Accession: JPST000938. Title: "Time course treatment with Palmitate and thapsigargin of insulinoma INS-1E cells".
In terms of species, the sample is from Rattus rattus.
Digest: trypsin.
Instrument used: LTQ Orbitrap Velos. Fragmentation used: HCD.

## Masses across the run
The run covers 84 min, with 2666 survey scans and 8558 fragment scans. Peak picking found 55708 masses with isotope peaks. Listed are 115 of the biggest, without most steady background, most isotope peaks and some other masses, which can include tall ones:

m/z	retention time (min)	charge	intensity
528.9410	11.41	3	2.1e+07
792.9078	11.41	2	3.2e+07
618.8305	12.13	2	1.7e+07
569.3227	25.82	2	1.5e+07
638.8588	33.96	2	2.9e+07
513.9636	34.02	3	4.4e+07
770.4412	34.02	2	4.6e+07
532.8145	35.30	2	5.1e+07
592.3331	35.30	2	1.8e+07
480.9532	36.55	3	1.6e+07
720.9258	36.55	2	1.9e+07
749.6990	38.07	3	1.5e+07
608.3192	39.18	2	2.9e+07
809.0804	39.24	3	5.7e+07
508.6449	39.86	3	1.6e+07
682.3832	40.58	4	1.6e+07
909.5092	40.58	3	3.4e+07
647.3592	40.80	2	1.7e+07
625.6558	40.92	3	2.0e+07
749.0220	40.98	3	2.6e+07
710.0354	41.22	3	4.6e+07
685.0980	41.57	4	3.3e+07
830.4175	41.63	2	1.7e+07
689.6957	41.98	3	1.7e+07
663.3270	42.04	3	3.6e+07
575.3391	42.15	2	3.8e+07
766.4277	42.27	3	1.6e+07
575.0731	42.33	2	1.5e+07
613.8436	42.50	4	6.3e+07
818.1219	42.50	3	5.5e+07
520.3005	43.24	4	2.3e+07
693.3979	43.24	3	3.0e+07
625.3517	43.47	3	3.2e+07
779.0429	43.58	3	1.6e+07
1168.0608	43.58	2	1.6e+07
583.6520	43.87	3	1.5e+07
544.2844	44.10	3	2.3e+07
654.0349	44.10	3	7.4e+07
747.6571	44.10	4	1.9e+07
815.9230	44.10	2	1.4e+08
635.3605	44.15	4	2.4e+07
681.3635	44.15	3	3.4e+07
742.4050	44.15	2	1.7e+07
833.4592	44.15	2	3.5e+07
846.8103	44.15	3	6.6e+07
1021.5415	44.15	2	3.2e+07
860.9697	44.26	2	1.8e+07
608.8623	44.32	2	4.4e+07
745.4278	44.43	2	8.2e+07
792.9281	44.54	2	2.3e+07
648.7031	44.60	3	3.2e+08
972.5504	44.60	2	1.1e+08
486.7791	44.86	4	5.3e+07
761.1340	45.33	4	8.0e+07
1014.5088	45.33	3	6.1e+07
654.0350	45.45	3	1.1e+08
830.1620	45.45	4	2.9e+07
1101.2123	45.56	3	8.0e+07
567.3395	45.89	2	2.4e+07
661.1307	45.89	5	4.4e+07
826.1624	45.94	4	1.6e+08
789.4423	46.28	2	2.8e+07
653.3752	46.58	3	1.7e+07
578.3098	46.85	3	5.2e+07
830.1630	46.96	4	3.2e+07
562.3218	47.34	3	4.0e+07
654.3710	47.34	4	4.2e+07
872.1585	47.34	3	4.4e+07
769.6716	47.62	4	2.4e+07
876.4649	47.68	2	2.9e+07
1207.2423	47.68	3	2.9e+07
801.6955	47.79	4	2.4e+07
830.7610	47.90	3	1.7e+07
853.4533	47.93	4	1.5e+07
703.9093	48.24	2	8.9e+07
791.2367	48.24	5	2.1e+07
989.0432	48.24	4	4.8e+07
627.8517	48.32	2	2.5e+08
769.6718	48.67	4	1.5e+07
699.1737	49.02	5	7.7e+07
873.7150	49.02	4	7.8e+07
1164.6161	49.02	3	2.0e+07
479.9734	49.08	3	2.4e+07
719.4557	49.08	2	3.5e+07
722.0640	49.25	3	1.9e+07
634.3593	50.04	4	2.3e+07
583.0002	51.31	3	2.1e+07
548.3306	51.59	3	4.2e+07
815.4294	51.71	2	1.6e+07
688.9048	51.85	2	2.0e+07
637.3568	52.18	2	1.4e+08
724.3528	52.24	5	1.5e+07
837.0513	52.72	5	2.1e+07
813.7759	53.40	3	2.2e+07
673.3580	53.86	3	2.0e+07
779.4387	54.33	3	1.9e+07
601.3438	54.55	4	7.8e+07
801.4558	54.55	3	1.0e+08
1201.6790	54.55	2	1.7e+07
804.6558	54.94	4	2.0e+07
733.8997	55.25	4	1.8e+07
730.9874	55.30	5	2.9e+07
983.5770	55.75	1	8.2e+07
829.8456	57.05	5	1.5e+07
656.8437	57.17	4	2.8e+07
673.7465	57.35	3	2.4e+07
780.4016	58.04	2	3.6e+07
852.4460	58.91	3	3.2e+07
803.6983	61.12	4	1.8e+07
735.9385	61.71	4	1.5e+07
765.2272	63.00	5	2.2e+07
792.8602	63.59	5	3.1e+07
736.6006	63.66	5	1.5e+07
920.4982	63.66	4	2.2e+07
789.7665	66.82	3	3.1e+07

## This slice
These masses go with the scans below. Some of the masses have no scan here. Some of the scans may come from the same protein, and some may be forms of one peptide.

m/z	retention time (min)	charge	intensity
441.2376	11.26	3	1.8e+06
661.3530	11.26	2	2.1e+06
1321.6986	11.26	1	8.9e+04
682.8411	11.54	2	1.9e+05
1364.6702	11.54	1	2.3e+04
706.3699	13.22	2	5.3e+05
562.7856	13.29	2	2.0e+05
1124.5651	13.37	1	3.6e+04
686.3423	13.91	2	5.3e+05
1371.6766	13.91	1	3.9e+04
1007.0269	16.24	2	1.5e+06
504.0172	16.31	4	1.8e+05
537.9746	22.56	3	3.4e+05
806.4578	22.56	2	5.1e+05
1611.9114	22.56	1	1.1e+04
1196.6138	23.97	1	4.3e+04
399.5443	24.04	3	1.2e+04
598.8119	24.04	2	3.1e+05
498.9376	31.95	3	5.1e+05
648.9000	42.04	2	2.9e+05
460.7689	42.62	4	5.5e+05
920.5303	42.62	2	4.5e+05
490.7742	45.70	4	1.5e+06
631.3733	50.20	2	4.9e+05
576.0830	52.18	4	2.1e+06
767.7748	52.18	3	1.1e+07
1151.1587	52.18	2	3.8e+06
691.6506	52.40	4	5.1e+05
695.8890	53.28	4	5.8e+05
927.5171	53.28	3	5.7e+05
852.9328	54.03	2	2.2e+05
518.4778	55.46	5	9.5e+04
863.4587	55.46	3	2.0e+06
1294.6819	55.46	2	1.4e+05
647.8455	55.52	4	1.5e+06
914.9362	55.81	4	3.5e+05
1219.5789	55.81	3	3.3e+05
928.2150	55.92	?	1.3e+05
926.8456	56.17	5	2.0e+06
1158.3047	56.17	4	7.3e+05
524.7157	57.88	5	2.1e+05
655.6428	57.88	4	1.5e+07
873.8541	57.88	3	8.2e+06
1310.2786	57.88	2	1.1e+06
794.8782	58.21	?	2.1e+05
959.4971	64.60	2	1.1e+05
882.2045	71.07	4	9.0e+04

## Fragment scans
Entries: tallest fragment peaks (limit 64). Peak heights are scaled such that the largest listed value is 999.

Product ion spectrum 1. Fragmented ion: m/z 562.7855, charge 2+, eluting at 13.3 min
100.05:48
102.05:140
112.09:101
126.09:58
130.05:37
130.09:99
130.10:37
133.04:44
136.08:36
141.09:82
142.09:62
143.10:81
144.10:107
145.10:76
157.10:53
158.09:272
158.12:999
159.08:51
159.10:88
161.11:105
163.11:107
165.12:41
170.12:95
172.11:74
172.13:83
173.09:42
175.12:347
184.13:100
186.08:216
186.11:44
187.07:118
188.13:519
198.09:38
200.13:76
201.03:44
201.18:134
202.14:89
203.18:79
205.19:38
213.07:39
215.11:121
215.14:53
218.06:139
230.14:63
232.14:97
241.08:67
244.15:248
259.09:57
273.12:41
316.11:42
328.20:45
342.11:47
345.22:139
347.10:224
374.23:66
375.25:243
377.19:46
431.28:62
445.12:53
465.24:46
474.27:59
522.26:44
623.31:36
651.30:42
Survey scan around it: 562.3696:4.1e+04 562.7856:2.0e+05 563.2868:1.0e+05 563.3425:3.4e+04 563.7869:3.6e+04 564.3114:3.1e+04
Candidates, best first:
1. [iTRAQ8plex]-C[Carbamidomethyl]GEELGR (confidence 99%)
Labelled peaks: 102.05 [imm. E], 112.09 [imm. R-NH3], 133.04 [imm. C(cam)], 158.09 [y1-NH3], 175.12 [y1], 215.11 [y2-NH3], 232.14 [y2], 328.20 [y3-NH3], 345.22 [y3], 465.24 [b1], 474.27 [y4], 522.26 [b2], 623.31 [a3], 651.30 [b3]

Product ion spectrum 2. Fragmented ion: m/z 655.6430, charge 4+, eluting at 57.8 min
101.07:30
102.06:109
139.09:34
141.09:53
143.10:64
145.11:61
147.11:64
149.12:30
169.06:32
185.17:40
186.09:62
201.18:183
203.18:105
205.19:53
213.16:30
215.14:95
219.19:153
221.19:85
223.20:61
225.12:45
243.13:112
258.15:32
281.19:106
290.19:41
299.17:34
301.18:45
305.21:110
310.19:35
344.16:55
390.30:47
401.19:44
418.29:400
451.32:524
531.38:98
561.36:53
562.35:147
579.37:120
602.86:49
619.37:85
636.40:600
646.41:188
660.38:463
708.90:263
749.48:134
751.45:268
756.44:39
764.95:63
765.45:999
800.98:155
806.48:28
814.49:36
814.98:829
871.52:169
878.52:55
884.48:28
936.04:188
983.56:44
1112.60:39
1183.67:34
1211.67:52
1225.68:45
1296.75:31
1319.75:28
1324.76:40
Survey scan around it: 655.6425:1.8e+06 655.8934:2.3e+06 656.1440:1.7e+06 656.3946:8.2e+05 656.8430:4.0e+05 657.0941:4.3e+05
Candidates, best first:
1. [iTRAQ8plex]-IIDTSLTRDPLVIELGQK[iTRAQ8plex] (confidence 99%)
Labelled peaks: 101.07 [imm. Q], 102.06 [imm. E], 185.17 [LV-CO internal], 186.09 [GQ internal], 213.16 [LV internal], 215.14 [LT internal], 225.12 [IE-H2O internal], 243.13 [IE internal], 290.19 [y2^2], 299.17 [LGQ internal], 305.21 [cleaved tag], 310.19 [y3-NH3^2], 390.30 [a1], 418.29 [b1], 451.32 [y1], 531.38 [b2], 561.36 [y2-H2O], 562.35 [y2-NH3], 579.37 [y2], 602.86 [b8^2], 619.37 [y3-NH3], 636.40 [y3], 646.41 [b3], 660.38 [b9^2], 708.90 [b10^2], 749.48 [y4], 756.44 [b11-H2O^2], 765.45 [b11^2], 814.98 [b12^2], 871.52 [b13^2], 878.52 [y5], 936.04 [b14^2], 1319.75 [b9]

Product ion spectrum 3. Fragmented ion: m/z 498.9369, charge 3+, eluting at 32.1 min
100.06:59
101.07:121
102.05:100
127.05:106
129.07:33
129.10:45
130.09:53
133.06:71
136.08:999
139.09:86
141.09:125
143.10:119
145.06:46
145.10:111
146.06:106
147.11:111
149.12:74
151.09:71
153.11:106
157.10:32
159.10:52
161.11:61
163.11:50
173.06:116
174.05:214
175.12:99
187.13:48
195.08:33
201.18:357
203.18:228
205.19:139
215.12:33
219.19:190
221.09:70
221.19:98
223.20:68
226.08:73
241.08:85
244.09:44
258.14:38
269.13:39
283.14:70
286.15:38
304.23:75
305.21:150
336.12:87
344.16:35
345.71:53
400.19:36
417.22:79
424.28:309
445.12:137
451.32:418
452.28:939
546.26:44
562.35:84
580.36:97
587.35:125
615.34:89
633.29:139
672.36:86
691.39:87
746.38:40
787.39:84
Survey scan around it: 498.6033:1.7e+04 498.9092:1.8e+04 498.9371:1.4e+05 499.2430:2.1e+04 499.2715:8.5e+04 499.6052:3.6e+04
Candidates, best first: unknown

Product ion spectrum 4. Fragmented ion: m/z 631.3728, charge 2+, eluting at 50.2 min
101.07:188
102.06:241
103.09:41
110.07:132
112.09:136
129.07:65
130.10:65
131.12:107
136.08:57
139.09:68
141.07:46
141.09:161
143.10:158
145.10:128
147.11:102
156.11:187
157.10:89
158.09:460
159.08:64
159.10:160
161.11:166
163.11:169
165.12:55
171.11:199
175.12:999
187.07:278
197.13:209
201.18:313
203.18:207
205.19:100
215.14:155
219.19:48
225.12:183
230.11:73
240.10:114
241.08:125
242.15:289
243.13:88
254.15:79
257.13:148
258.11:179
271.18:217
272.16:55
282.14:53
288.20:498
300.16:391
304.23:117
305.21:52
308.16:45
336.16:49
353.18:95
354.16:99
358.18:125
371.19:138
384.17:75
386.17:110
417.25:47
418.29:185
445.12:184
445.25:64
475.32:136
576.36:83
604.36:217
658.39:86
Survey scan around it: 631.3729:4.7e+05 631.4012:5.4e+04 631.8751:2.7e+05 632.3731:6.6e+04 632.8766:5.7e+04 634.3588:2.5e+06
Candidates, best first:
1. [iTRAQ8plex]-LGELQELR (confidence 99%)
Labelled peaks: 101.07 [imm. Q], 102.06 [imm. E], 112.09 [imm. R-NH3], 158.09 [y1-NH3], 175.12 [y1], 271.18 [y2-NH3], 282.14 [GEL-H2O internal], 288.20 [y2], 300.16 [GEL internal], 305.21 [cleaved tag], 353.18 [ELQ-H2O internal], 371.19 [ELQ internal], 417.25 [y3], 418.29 [b1], 475.32 [b2], 576.36 [a3], 604.36 [b3], 658.39 [y5]

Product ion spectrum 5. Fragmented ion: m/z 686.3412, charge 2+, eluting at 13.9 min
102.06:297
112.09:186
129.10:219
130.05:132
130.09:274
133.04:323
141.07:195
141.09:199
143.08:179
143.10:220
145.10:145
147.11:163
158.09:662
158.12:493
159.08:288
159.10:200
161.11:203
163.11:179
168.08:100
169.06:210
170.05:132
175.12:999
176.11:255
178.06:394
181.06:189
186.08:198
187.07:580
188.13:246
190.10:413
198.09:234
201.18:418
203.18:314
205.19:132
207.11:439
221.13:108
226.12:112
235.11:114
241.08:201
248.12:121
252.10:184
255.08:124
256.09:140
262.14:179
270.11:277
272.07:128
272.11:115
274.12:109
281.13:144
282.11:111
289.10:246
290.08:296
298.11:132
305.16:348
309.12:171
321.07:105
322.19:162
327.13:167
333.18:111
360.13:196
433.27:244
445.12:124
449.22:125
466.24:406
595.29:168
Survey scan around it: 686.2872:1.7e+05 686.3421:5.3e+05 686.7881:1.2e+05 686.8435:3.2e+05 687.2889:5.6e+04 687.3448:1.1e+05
Candidates, best first:
1. [iTRAQ8plex]-QGTGEEGSFR (confidence 99%)
Labelled peaks: 102.06 [imm. E], 112.09 [imm. R-NH3], 158.09 [y1-NH3], 175.12 [y1], 305.16 [y2-NH3], 322.19 [y2], 433.27 [b1], 449.22 [y4-NH3], 466.24 [y4], 595.29 [y5]

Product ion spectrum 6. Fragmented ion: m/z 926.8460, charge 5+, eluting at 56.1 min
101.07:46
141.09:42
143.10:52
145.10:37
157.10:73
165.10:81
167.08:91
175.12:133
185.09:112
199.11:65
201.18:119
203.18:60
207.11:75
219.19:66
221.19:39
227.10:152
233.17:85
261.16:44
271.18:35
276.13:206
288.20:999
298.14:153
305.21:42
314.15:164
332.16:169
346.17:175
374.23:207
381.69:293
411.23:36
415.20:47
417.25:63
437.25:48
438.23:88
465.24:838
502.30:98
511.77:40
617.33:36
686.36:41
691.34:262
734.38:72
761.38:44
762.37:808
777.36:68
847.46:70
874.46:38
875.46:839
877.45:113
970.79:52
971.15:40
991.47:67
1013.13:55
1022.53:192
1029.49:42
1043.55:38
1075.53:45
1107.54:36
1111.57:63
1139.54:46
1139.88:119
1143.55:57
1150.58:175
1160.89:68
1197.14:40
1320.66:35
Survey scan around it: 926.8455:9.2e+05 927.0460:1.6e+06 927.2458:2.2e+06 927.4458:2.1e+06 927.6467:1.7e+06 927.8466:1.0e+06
Candidates, best first:
1. [iTRAQ8plex]-C[Carbamidomethyl]PEALFQPSFLGM[Oxidation]ESC[Carbamidomethyl]GIHETTFNSIM[Oxidation]K[iTRAQ8plex]C[Carbamidomethyl]DVDIR (confidence 90%)
Labelled peaks: 101.07 [imm. Q], 157.10 [PS-CO internal], 167.08 [PS-H2O internal], 175.12 [y1], 185.09 [PS internal], 199.11 [PE-CO internal], 227.10 [PE internal], 233.17 [LF-CO internal], 261.16 [LF internal], 271.18 [y2-NH3], 276.13 [FQ internal], 288.20 [y2], 298.14 [PEA internal], 305.21 [cleaved tag], 314.15 [PSF-H2O internal], 332.16 [PSF internal], 411.23 [PEAL internal], 437.25 [a1], 465.24 [b1], 502.30 [y4], 617.33 [y5], 686.36 [PEALFQ internal], 691.34 [b3], 734.38 [a4], 762.37 [b4], 777.36 [y6], 847.46 [a5], 875.46 [b5], 1022.53 [b6], 1111.57 [y16-CH4SO^2], 1143.55 [y16^2], 1150.58 [b7], 1160.89 [y27^3]

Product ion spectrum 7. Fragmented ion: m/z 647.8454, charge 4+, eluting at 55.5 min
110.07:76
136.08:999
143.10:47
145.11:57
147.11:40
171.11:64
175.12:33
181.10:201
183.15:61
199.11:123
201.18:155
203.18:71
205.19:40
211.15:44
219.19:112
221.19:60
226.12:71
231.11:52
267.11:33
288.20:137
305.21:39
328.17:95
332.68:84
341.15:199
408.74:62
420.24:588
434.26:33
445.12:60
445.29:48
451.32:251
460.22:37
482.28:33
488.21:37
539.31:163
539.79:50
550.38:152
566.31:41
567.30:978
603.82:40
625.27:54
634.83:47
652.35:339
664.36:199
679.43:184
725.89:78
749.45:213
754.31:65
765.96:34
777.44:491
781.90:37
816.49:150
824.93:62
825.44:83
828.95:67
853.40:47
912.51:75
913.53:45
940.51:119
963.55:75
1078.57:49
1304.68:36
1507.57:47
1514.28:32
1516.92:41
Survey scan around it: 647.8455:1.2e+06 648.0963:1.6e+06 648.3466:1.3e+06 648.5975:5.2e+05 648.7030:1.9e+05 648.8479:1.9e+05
Candidates, best first:
1. [iTRAQ8plex]-DFPLYPTFPQDFHEVK[iTRAQ8plex] (confidence 99%)
Labelled peaks: 110.07 [imm. H], 136.08 [imm. Y], 171.11 [PT-CO internal], 181.10 [PT-H2O internal], 183.15 [PL-CO internal], 199.11 [PT internal], 211.15 [PL internal], 226.12 [PQ internal], 267.11 [HE internal], 305.21 [cleaved tag], 341.15 [PQD internal], 408.74 [y4^2], 420.24 [b1], 451.32 [y1], 482.28 [y5^2], 488.21 [FPQD internal], 539.31 [a2], 539.79 [y6^2], 550.38 [y2], 567.30 [b2], 603.82 [y7^2], 625.27 [PQDFH internal], 652.35 [y8^2], 664.36 [b3], 679.43 [y3], 725.89 [y9^2], 749.45 [a4], 754.31 [PQDFHE internal], 777.44 [b4], 816.49 [y4], 824.93 [y11^2], 825.44 [y11^2 iso1], 912.51 [a5], 913.53 [a5 iso1], 940.51 [b5], 963.55 [y5], 1078.57 [y6]

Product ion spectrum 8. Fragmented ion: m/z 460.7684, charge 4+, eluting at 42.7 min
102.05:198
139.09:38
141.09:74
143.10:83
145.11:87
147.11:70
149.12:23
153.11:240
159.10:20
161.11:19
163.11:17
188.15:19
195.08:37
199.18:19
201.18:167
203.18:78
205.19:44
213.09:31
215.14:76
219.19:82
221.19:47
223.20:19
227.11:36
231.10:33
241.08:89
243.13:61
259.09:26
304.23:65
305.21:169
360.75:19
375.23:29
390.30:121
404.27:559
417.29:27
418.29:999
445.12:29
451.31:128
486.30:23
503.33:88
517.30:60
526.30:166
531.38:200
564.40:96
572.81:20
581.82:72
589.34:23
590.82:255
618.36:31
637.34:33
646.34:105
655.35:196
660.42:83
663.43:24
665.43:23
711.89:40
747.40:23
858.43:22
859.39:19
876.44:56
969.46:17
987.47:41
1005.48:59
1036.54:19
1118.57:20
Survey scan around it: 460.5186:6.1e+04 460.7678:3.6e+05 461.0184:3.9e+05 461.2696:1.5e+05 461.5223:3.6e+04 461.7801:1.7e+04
Candidates, best first:
1. [iTRAQ8plex]-LLEEEDSRLK[iTRAQ8plex] (confidence 99%)
Labelled peaks: 102.05 [imm. E], 215.14 [LE-CO internal], 231.10 [EE-CO internal], 241.08 [EE-H2O internal], 243.13 [LE internal], 259.09 [EE internal], 305.21 [cleaved tag], 360.75 [y3^2], 390.30 [a1], 404.27 [y4^2], 418.29 [b1], 451.31 [y1], 517.30 [y6-H2O^2], 526.30 [y6^2], 531.38 [b2], 564.40 [y2], 581.82 [y7-H2O^2], 590.82 [y7^2], 646.34 [y8-H2O^2], 655.35 [y8^2], 660.42 [b3], 711.89 [y9^2]

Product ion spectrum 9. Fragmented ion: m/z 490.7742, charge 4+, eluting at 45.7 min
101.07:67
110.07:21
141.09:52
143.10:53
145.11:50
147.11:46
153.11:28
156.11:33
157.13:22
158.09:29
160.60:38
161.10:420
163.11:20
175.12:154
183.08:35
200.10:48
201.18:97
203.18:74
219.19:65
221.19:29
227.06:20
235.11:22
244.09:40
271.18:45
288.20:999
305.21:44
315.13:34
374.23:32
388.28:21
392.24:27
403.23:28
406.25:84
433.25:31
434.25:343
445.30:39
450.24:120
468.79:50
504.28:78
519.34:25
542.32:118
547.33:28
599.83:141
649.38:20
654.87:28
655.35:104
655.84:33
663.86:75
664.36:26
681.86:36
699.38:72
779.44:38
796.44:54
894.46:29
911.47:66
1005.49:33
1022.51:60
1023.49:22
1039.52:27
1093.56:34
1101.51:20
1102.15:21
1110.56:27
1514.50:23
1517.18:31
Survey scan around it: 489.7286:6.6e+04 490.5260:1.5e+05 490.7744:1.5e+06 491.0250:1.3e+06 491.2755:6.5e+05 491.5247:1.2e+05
Candidates, best first: unidentified

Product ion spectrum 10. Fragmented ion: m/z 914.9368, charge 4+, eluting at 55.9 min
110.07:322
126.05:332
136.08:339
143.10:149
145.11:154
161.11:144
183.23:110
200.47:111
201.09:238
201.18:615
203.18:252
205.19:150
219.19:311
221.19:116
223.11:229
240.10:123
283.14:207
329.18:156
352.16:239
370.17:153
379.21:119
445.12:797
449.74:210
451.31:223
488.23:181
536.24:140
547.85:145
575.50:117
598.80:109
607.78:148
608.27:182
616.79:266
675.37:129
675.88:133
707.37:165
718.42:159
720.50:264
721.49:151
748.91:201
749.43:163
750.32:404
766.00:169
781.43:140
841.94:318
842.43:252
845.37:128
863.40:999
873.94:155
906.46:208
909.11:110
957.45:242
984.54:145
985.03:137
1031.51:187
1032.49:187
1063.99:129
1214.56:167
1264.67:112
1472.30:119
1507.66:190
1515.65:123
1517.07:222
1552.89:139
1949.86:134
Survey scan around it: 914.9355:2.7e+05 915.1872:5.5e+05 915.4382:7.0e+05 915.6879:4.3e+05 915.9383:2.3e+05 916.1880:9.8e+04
Candidates, best first:
1. [Acetyl]-TNPSGHNLPANSVAESYEGEFGC[Carbamidomethyl]TLM[Oxidation]DLRK[iTRAQ8plex] (confidence 90%)
Labelled peaks: 110.07 [imm. H], 136.08 [imm. Y], 240.10 [b2-H2O], 283.14 [PAN internal], 370.17 [PANS internal], 451.31 [y1], 607.78 [b12-H2O^2], 608.27 [b12-NH3^2], 616.79 [b12^2], 707.37 [y9^2], 720.50 [y3], 750.32 [b7], 841.94 [y12-CH4SO^2], 842.43 [y12-CH4SO^2 iso1], 845.37 [b8-H2O], 863.40 [b8], 873.94 [y12^2], 1031.51 [b10], 1032.49 [b10 iso1], 1214.56 [b12-H2O], 1949.86 [b19-H2O]

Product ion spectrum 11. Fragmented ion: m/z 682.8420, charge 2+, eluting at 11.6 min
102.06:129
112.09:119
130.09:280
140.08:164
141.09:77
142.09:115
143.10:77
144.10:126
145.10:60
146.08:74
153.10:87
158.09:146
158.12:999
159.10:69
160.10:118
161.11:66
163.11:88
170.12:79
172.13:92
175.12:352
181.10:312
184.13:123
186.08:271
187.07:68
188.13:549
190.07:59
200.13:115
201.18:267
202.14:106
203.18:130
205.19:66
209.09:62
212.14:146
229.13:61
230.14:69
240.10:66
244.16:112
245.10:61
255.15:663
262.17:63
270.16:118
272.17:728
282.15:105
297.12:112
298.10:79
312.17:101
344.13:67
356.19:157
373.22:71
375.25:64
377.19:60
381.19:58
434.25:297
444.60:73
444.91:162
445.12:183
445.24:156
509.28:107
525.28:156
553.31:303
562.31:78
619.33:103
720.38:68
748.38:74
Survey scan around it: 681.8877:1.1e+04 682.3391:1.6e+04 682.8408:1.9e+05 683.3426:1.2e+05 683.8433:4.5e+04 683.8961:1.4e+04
Candidates, best first:
1. [iTRAQ8plex]-EQGEPM[Oxidation]TPR (confidence 99%)
Labelled peaks: 102.06 [imm. E], 112.09 [imm. R-NH3], 158.09 [y1-NH3], 175.12 [y1], 255.15 [y2-NH3], 272.17 [y2], 356.19 [y3-NH3], 373.22 [y3], 434.25 [b1], 553.31 [y5-CH4SO], 562.31 [b2], 619.33 [b3], 720.38 [a4], 748.38 [b4]

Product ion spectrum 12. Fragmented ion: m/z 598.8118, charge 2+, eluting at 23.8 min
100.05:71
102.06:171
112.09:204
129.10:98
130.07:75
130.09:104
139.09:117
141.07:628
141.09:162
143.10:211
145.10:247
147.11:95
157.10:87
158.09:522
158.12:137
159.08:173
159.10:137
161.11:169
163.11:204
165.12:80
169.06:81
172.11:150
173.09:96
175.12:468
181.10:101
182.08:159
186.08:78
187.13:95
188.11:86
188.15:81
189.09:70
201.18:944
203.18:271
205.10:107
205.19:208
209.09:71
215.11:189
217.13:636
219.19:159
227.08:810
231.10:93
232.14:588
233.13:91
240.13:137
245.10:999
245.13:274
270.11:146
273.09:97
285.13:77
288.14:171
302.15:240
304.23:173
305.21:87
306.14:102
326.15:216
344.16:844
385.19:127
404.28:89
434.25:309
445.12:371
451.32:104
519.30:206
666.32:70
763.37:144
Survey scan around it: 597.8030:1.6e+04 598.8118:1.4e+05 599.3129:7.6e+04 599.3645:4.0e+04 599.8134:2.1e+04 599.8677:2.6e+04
Candidates, best first:
1. [iTRAQ8plex]-EPFGTEGR (confidence 85%)
Labelled peaks: 102.06 [imm. E], 112.09 [imm. R-NH3], 158.09 [y1-NH3], 175.12 [y1], 215.11 [y2-NH3], 232.14 [y2], 288.14 [FGT-H2O internal], 302.15 [PFG internal], 305.21 [cleaved tag], 306.14 [FGT internal], 434.25 [b1], 666.32 [y6], 763.37 [y7]

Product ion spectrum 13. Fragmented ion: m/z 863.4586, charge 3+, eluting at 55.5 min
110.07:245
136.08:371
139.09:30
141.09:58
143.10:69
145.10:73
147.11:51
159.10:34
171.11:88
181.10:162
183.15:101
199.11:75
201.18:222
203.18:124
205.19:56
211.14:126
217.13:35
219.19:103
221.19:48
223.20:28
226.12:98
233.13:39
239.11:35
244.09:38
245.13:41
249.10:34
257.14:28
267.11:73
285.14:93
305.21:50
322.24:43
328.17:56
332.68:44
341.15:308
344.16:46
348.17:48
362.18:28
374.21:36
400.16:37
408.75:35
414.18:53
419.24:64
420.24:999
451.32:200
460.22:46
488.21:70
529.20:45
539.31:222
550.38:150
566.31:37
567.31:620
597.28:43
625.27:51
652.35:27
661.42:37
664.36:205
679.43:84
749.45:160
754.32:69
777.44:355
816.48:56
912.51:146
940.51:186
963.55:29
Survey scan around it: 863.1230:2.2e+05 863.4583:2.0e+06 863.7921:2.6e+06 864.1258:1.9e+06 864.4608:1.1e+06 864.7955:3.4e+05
Same neutral mass as scan 7, in a different charge state and at about the same time. The peaks in common include scan 7's b5, y1, y2, y3, y4, y4^2, y5 and y8^2.
Candidates, best first:
1. [iTRAQ8plex]-DFPLYPTFPQDFHEVK[iTRAQ8plex] (confidence 99%)
Labelled peaks: 110.07 [imm. H], 136.08 [imm. Y], 171.11 [PT-CO internal], 181.10 [PT-H2O internal], 183.15 [PL-CO internal], 199.11 [PT internal], 211.14 [PL internal], 217.13 [FP-CO internal], 226.12 [PQ internal], 239.11 [HE-CO internal], 244.09 [QD internal], 245.13 [FP internal], 249.10 [HE-H2O internal], 257.14 [FH-CO internal], 267.11 [HE internal], 285.14 [FH internal], 305.21 [cleaved tag], 341.15 [PQD internal], 344.16 [YPT-H2O internal], 362.18 [YPT internal], 374.21 [PLY internal], 400.16 [DFH internal], 408.75 [y4^2], 414.18 [FHE internal], 420.24 [b1], 451.32 [y1], 488.21 [FPQD internal], 529.20 [DFHE internal], 539.31 [a2], 550.38 [y2], 567.31 [b2], 625.27 [PQDFH internal], 652.35 [y8^2], 661.42 [y3-H2O], 664.36 [b3], 679.43 [y3], 749.45 [a4], 754.32 [PQDFHE internal], 777.44 [b4], 816.48 [y4], 912.51 [a5], 940.51 [b5], 963.55 [y5]

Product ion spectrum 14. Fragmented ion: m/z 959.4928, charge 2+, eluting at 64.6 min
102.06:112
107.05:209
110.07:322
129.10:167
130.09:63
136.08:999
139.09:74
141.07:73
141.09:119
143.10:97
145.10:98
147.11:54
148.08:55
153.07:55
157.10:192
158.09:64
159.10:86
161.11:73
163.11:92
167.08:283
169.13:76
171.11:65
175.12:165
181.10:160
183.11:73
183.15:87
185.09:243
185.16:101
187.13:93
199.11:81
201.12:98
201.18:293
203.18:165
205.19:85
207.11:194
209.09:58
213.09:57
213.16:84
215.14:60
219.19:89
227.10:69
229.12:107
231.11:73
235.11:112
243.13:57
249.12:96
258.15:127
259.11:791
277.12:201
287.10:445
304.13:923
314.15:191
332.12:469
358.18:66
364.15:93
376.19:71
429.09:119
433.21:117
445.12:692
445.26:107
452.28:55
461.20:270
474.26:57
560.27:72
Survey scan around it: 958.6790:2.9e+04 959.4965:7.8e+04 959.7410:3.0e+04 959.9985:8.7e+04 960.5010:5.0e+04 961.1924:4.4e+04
Candidates, best first: unknown

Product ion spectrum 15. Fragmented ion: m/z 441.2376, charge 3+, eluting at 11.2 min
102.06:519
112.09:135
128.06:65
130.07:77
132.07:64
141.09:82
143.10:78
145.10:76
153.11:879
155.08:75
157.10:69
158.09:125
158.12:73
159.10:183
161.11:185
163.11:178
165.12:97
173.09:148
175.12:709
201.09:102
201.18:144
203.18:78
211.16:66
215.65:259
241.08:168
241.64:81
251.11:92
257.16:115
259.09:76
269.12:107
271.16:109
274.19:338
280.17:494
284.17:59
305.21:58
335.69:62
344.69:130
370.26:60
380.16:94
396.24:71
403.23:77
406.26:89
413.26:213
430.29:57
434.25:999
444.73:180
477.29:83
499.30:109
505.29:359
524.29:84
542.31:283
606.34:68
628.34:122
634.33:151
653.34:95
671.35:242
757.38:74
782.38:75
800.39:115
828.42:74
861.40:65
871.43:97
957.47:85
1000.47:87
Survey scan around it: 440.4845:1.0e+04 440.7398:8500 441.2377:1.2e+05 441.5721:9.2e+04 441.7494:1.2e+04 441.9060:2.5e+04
Candidates, best first:
1. [iTRAQ8plex]-EAEEERVR (confidence 99%)
Labelled peaks: 102.06 [imm. E], 112.09 [imm. R-NH3], 158.09 [y1-NH3], 173.09 [AE-CO internal], 175.12 [y1], 201.09 [AE internal], 215.65 [y3^2], 241.08 [EE-H2O internal], 257.16 [y2-NH3], 259.09 [EE internal], 271.16 [y4-H2O^2], 274.19 [y2], 280.17 [y4^2], 305.21 [cleaved tag], 335.69 [y5-H2O^2], 344.69 [y5^2], 406.26 [a1], 413.26 [y3-NH3], 430.29 [y3], 434.25 [b1], 444.73 [y7^2], 477.29 [a2], 505.29 [b2], 542.31 [y4-NH3], 606.34 [a3], 634.33 [b3], 671.35 [y5-NH3], 800.39 [y6-NH3], 871.43 [y7-NH3]

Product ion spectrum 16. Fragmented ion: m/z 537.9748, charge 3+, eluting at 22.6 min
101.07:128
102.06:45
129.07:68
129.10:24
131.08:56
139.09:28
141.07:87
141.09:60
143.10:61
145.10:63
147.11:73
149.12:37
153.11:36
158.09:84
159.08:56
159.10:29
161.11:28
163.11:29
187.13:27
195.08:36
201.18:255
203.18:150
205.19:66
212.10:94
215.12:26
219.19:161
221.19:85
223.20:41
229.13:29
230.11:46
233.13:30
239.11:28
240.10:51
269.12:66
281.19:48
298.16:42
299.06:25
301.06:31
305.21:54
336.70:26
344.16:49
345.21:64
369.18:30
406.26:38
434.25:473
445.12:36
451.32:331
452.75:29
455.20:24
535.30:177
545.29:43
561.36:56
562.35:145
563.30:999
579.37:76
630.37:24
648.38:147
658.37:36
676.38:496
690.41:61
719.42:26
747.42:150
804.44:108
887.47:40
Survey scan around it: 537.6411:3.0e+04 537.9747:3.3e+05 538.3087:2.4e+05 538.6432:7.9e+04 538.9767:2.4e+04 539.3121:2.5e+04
Candidates, best first:
1. [iTRAQ8plex]-EELAGTQQK[iTRAQ8plex] (confidence 99%)
Labelled peaks: 101.07 [imm. Q], 102.06 [imm. E], 129.07 [AG internal], 131.08 [GT-CO internal], 141.07 [GT-H2O internal], 159.08 [GT internal], 212.10 [TQ-H2O internal], 230.11 [TQ internal], 305.21 [cleaved tag], 406.26 [a1], 434.25 [b1], 451.32 [y1], 535.30 [a2], 545.29 [b2-H2O], 561.36 [y2-H2O], 562.35 [y2-NH3], 563.30 [b2], 579.37 [y2], 648.38 [a3], 658.37 [b3-H2O], 676.38 [b3], 690.41 [y3-NH3], 719.42 [a4], 747.42 [b4], 804.44 [b5], 887.47 [b6-H2O]

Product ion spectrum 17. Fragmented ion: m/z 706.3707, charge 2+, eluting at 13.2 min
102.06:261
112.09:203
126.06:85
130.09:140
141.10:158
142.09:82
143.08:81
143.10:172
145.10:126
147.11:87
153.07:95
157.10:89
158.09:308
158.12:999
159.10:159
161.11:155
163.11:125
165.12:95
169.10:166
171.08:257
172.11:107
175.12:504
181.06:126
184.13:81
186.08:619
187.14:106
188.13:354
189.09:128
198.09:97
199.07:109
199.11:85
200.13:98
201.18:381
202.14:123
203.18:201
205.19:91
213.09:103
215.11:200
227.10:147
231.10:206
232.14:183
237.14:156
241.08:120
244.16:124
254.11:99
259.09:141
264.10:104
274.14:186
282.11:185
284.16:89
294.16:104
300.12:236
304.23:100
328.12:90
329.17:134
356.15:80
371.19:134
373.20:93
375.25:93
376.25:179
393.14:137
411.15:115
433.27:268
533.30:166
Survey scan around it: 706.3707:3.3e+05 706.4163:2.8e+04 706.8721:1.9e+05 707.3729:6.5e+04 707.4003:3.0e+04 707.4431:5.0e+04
Candidates, best first:
1. [iTRAQ8plex]-QSTEESTIGR (confidence 90%)
Labelled peaks: 102.06 [imm. E], 112.09 [imm. R-NH3], 158.09 [y1-NH3], 175.12 [y1], 215.11 [y2-NH3], 232.14 [y2], 433.27 [b1], 533.30 [y5]

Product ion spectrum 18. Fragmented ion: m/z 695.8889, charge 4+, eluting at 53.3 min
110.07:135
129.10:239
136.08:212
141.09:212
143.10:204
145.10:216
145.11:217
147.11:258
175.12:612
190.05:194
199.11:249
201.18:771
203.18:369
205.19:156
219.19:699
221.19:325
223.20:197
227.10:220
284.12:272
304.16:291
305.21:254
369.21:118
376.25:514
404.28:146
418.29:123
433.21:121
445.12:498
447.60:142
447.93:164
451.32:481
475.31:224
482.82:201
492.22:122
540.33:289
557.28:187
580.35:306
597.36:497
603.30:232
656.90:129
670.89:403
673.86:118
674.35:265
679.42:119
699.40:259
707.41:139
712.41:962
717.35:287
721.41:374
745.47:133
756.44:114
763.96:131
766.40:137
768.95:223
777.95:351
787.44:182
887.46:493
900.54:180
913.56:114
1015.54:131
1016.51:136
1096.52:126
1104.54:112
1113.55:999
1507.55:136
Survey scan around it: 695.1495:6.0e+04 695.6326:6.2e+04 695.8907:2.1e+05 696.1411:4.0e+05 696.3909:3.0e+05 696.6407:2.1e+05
Candidates, best first:
1. [iTRAQ8plex]-AVGK[iTRAQ8plex]DNFTLIPEGINGIEER (confidence 99%)
Labelled peaks: 175.12 [y1], 199.11 [PE-CO internal], 227.10 [PE internal], 284.12 [PEG internal], 304.16 [y2], 305.21 [cleaved tag], 376.25 [b1], 433.21 [y3], 475.31 [b2], 482.82 [b4^2], 540.33 [b5^2], 557.28 [y10^2], 597.36 [b6^2], 603.30 [y5], 670.89 [b7^2], 712.41 [b8-H2O^2], 717.35 [y6], 721.41 [b8^2], 768.95 [b9-H2O^2], 777.95 [b9^2], 887.46 [y8], 1016.51 [y9], 1096.52 [y10-NH3], 1113.55 [y10]

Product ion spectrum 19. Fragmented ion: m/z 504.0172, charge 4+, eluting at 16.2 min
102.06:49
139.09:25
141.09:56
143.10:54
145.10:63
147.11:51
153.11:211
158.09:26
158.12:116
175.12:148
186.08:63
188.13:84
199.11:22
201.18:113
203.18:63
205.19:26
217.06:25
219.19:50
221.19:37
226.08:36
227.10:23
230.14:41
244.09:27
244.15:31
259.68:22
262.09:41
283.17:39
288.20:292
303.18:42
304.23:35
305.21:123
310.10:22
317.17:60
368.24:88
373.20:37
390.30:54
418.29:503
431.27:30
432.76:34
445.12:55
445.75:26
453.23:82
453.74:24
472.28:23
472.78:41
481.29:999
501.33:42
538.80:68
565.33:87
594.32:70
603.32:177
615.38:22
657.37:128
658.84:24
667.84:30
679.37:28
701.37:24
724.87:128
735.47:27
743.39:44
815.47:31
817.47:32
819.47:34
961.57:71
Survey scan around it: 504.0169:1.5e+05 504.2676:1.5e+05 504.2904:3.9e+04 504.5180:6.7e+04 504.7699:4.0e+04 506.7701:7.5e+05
Candidates, best first:
1. [iTRAQ8plex]-IM[Oxidation]NEEDPEK[iTRAQ8plex]QR (confidence 99%)
Labelled peaks: 102.06 [imm. E], 158.09 [y1-NH3], 175.12 [y1], 199.11 [PE-CO internal], 226.08 [NE-H2O internal], 227.10 [PE internal], 244.09 [NE internal], 262.09 [M[Oxidation]N internal], 303.18 [y2], 305.21 [cleaved tag], 368.24 [y3^2], 390.30 [a1], 418.29 [b1], 432.76 [y4^2], 472.28 [y5-H2O^2], 472.78 [y5-NH3^2], 481.29 [y5^2], 501.33 [b2-CH4SO], 538.80 [y6^2], 565.33 [b2], 594.32 [y7-H2O^2], 603.32 [y7^2], 615.38 [b3-CH4SO], 658.84 [y8-H2O^2], 667.84 [y8^2], 679.37 [b3], 724.87 [y9^2], 735.47 [y3], 961.57 [y5]

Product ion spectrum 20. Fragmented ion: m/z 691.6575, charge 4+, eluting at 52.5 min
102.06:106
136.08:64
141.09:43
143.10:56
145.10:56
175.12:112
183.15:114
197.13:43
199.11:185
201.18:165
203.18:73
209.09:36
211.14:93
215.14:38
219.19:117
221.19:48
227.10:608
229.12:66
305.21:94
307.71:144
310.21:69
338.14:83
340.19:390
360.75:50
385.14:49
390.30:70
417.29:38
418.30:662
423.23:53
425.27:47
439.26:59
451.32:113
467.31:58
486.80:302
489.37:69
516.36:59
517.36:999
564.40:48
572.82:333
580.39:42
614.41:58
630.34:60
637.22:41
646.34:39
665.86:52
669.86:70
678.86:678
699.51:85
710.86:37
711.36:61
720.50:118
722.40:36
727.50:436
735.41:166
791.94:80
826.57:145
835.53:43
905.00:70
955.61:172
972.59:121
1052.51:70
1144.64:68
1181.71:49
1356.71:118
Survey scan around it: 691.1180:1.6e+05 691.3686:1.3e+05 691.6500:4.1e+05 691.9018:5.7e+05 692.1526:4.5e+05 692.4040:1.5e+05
Candidates, best first:
1. [iTRAQ8plex]-IVPIVEPEILPDGDHDLK[iTRAQ8plex]R (confidence 90%)
Labelled peaks: 102.06 [imm. E], 175.12 [y1], 183.15 [PI-CO internal], 197.13 [VP internal], 199.11 [EP-CO internal], 209.09 [EP-H2O internal], 211.14 [PI internal], 227.10 [EP internal], 229.12 [VE internal], 305.21 [cleaved tag], 310.21 [VPI internal], 340.19 [PEI internal], 360.75 [y3^2], 385.14 [PDGD internal], 390.30 [a1], 418.30 [b1], 439.26 [PIVE internal], 486.80 [y5^2], 489.37 [a2], 517.36 [b2], 572.82 [y7^2], 614.41 [b3], 630.34 [y8^2], 637.22 [PDGDHD internal], 669.86 [y9-H2O^2], 678.86 [y9^2], 699.51 [a4], 720.50 [y3], 727.50 [b4], 735.41 [y10^2], 791.94 [y11^2], 826.57 [b5], 835.53 [y4], 905.00 [y13^2], 955.61 [b6], 972.59 [y5], 1144.64 [y7], 1181.71 [b8], 1356.71 [y9]

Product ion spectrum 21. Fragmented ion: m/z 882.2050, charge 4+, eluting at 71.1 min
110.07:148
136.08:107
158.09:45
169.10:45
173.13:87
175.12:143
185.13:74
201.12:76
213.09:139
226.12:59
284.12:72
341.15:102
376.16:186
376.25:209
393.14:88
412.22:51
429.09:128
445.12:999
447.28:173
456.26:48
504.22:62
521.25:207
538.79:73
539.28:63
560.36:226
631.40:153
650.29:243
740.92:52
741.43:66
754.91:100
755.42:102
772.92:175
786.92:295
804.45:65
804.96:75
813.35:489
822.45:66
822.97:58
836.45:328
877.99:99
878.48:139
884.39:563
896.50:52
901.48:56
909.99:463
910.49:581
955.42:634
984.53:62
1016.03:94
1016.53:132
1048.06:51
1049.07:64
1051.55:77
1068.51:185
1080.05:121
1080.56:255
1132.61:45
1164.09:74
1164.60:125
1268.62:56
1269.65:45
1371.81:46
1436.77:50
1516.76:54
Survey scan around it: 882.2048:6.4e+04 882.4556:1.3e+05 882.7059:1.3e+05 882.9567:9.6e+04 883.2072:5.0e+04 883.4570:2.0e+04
Candidates, best first:
1. [iTRAQ8plex]-AALAGGTTM[Oxidation]ILDHVFPDAGVSLLAAYEQW[Dioxidation]R (confidence 80%)
2. [iTRAQ8plex]-AALAGGTTMILDH[Oxidation]VFPDAGVSLLAAYEQW[Dioxidation]R (confidence 5%)
Same sequence; the site is what is uncertain.
Labelled peaks, assuming the first: 110.07 [imm. H], 136.08 [imm. Y], 158.09 [y1-NH3], 173.13 [SL-CO internal], 175.12 [y1], 185.13 [AL internal], 201.12 [SL internal], 213.09 [PD internal], 284.12 [PDA internal], 341.15 [PDAG internal], 376.16 [y2-NH3], 376.25 [b1], 447.28 [b2], 504.22 [y3-NH3], 521.25 [y3], 560.36 [b3], 631.40 [b4], 650.29 [y4], 786.92 [b13^2], 813.35 [y5], 836.45 [b14^2], 884.39 [y6], 909.99 [b15^2], 910.49 [b15^2 iso1], 955.42 [y7], 1016.03 [b17^2], 1016.53 [b17^2 iso1], 1051.55 [b18^2], 1068.51 [y8], 1080.05 [b19^2], 1080.56 [b19^2 iso1], 1164.09 [b21-H2O^2], 1164.60 [b21-H2O^2 iso1], 1268.62 [y10], 1269.65 [y10 iso1]

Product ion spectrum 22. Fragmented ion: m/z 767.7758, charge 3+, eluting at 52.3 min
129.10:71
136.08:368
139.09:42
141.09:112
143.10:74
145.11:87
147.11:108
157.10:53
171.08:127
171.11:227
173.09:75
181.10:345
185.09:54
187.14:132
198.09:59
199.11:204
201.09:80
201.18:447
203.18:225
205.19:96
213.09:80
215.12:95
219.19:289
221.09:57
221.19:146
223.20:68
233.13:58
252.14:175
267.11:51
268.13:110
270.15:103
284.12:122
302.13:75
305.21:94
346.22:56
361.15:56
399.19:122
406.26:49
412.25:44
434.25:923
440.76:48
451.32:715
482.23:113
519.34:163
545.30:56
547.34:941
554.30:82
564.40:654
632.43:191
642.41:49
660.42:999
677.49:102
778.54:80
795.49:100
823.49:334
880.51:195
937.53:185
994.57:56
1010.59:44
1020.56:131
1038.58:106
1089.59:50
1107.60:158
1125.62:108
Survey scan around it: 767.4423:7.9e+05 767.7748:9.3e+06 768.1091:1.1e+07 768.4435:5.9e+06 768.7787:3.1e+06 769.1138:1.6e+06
Candidates, best first:
1. [iTRAQ8plex]-ELLYGGTSPTAETILK[iTRAQ8plex] (confidence 99%)
Labelled peaks: 136.08 [imm. Y], 157.10 [SP-CO internal], 171.11 [PT-CO internal], 173.09 [TA internal], 181.10 [PT-H2O internal], 185.09 [SP internal], 199.11 [PT internal], 201.09 [AE internal], 221.09 [YG internal], 252.14 [PTA-H2O internal], 270.15 [PTA internal], 284.12 [TAE-H2O internal], 302.13 [TAE internal], 305.21 [cleaved tag], 399.19 [PTAE internal], 406.26 [a1], 434.25 [b1], 451.32 [y1], 519.34 [a2], 547.34 [b2], 564.40 [y2], 632.43 [a3], 642.41 [b3-H2O], 660.42 [b3], 677.49 [y3], 778.54 [y4], 795.49 [a4], 823.49 [b4], 880.51 [b5], 937.53 [b6], 1010.59 [a7], 1020.56 [b7-H2O], 1038.58 [b7], 1107.60 [b8-H2O], 1125.62 [b8]

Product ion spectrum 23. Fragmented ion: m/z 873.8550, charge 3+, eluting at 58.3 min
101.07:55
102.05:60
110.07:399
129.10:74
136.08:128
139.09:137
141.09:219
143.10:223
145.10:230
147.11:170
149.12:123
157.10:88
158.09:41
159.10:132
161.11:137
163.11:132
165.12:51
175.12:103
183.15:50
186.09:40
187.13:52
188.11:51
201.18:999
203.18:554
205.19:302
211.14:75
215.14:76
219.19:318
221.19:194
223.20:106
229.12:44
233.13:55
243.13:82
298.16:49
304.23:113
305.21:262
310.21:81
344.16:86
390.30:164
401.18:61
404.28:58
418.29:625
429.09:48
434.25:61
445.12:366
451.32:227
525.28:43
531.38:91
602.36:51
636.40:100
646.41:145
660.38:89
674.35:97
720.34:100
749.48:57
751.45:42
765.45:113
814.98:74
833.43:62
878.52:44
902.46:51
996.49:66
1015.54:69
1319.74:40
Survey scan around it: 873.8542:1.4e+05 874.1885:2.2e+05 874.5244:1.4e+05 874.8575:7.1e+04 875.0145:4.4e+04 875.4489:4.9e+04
Same neutral mass as scan 2, in a different charge state. Shared peaks include that scan's b9, b9^2, b11^2, b12^2, y1, y3, y4 and y5.
Candidates, best first:
1. [iTRAQ8plex]-IIDTSLTRDPLVIELGQK[iTRAQ8plex] (confidence 99%)
Labelled peaks: 101.07 [imm. Q], 102.05 [imm. E], 305.21 [cleaved tag], 310.21 [PLV internal], 390.30 [a1], 418.29 [b1], 451.32 [y1], 531.38 [b2], 636.40 [y3], 646.41 [b3], 660.38 [b9^2], 749.48 [y4], 765.45 [b11^2], 814.98 [b12^2], 878.52 [y5], 1319.74 [b9]

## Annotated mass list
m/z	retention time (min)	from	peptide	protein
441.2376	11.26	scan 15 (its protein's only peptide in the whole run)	[iTRAQ8plex]-EAEEERVR	Baz1b (rests on one peptide)
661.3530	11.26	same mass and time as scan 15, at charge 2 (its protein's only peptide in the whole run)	[iTRAQ8plex]-EAEEERVR	Baz1b (rests on one peptide)
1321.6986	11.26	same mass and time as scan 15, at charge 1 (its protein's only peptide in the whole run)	[iTRAQ8plex]-EAEEERVR	Baz1b (rests on one peptide)
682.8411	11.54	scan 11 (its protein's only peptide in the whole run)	[iTRAQ8plex]-EQGEPM[Oxidation]TPR	Dhx38 (rests on one peptide)
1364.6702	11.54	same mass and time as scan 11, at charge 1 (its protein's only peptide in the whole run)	[iTRAQ8plex]-EQGEPM[Oxidation]TPR	Dhx38 (rests on one peptide)
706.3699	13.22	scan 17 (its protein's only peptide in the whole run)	[iTRAQ8plex]-QSTEESTIGR	Slc39a10 (rests on one peptide)
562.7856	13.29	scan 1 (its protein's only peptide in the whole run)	[iTRAQ8plex]-C[Carbamidomethyl]GEELGR	Psmd8 (rests on one peptide)
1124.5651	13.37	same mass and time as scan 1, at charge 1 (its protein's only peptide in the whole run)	[iTRAQ8plex]-C[Carbamidomethyl]GEELGR	Psmd8 (rests on one peptide)
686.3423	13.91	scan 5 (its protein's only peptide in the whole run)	[iTRAQ8plex]-QGTGEEGSFR	Parp3 (rests on one peptide)
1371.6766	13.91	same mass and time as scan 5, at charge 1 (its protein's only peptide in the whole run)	[iTRAQ8plex]-QGTGEEGSFR	Parp3 (rests on one peptide)
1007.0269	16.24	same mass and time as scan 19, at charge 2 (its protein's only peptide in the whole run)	[iTRAQ8plex]-IM[Oxidation]NEEDPEK[iTRAQ8plex]QR	Ccdc47 (rests on one peptide)
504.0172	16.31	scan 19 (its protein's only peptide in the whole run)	[iTRAQ8plex]-IM[Oxidation]NEEDPEK[iTRAQ8plex]QR	Ccdc47 (rests on one peptide)
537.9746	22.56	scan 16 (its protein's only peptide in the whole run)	[iTRAQ8plex]-EELAGTQQK[iTRAQ8plex]	Klc2 (rests on one peptide)
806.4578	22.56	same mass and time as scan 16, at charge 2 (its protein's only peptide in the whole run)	[iTRAQ8plex]-EELAGTQQK[iTRAQ8plex]	Klc2 (rests on one peptide)
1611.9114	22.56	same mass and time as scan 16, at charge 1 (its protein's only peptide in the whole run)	[iTRAQ8plex]-EELAGTQQK[iTRAQ8plex]	Klc2 (rests on one peptide)
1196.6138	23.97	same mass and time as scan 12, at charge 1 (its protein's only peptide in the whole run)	[iTRAQ8plex]-EPFGTEGR	G6pdx (rests on one peptide)
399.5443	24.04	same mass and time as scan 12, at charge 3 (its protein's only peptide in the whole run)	[iTRAQ8plex]-EPFGTEGR	G6pdx (rests on one peptide)
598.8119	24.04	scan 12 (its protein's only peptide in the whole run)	[iTRAQ8plex]-EPFGTEGR	G6pdx (rests on one peptide)
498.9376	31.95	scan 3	not assigned	-
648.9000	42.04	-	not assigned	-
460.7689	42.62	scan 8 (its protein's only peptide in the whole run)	[iTRAQ8plex]-LLEEEDSRLK[iTRAQ8plex]	Ccdc124 (rests on one peptide)
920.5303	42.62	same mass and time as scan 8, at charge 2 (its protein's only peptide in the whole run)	[iTRAQ8plex]-LLEEEDSRLK[iTRAQ8plex]	Ccdc124 (rests on one peptide)
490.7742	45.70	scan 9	not assigned	-
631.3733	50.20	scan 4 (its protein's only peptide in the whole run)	[iTRAQ8plex]-LGELQELR	Hook2 (rests on one peptide)
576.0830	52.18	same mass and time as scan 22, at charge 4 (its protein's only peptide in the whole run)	[iTRAQ8plex]-ELLYGGTSPTAETILK[iTRAQ8plex]	Stau1 (rests on one peptide)
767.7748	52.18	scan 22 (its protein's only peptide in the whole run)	[iTRAQ8plex]-ELLYGGTSPTAETILK[iTRAQ8plex]	Stau1 (rests on one peptide)
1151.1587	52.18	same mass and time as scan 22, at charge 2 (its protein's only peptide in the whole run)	[iTRAQ8plex]-ELLYGGTSPTAETILK[iTRAQ8plex]	Stau1 (rests on one peptide)
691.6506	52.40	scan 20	[iTRAQ8plex]-IVPIVEPEILPDGDHDLK[iTRAQ8plex]R	Aldoa (or a close relative)
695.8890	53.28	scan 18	[iTRAQ8plex]-AVGK[iTRAQ8plex]DNFTLIPEGINGIEER	Dpysl4
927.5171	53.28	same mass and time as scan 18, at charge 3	[iTRAQ8plex]-AVGK[iTRAQ8plex]DNFTLIPEGINGIEER	Dpysl4
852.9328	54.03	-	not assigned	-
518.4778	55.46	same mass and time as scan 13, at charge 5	[iTRAQ8plex]-DFPLYPTFPQDFHEVK[iTRAQ8plex]	Pbld
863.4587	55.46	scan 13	[iTRAQ8plex]-DFPLYPTFPQDFHEVK[iTRAQ8plex]	Pbld
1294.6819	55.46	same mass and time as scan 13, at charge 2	[iTRAQ8plex]-DFPLYPTFPQDFHEVK[iTRAQ8plex]	Pbld
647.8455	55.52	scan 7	[iTRAQ8plex]-DFPLYPTFPQDFHEVK[iTRAQ8plex]	Pbld
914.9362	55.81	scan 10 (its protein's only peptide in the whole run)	[Acetyl]-TNPSGHNLPANSVAESYEGEFGC[Carbamidomethyl]TLM[Oxidation]DLRK[iTRAQ8plex]	Atp2b4 (rests on one peptide)
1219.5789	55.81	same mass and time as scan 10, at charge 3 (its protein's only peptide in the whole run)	[Acetyl]-TNPSGHNLPANSVAESYEGEFGC[Carbamidomethyl]TLM[Oxidation]DLRK[iTRAQ8plex]	Atp2b4 (rests on one peptide)
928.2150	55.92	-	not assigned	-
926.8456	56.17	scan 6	[iTRAQ8plex]-C[Carbamidomethyl]PEALFQPSFLGM[Oxidation]ESC[Carbamidomethyl]GIHETTFNSIM[Oxidation]K[iTRAQ8plex]C[Carbamidomethyl]DVDIR	Actg1 (or a close relative)
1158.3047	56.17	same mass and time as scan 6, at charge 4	[iTRAQ8plex]-C[Carbamidomethyl]PEALFQPSFLGM[Oxidation]ESC[Carbamidomethyl]GIHETTFNSIM[Oxidation]K[iTRAQ8plex]C[Carbamidomethyl]DVDIR	Actg1 (or a close relative)
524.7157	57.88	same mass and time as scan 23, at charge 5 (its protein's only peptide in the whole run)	[iTRAQ8plex]-IIDTSLTRDPLVIELGQK[iTRAQ8plex]	Fkbp11 (rests on one peptide)
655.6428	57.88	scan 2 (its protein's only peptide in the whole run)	[iTRAQ8plex]-IIDTSLTRDPLVIELGQK[iTRAQ8plex]	Fkbp11 (rests on one peptide)
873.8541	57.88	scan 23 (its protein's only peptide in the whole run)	[iTRAQ8plex]-IIDTSLTRDPLVIELGQK[iTRAQ8plex]	Fkbp11 (rests on one peptide)
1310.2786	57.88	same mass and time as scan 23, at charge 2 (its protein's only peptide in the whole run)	[iTRAQ8plex]-IIDTSLTRDPLVIELGQK[iTRAQ8plex]	Fkbp11 (rests on one peptide)
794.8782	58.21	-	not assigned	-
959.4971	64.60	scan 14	not assigned	-
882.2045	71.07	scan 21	[iTRAQ8plex]-AALAGGTTM[Oxidation]ILDHVFPDAGVSLLAAYEQW[Dioxidation]R (site uncertain)	Dpysl4

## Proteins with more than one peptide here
- Scans 18 and 21: 2 peptides of Dihydropyrimidinase-related protein 4 (Dpysl4, Q62951, Rattus norvegicus). These scans cover residues 87-116 and 334-353 of its 564 residues.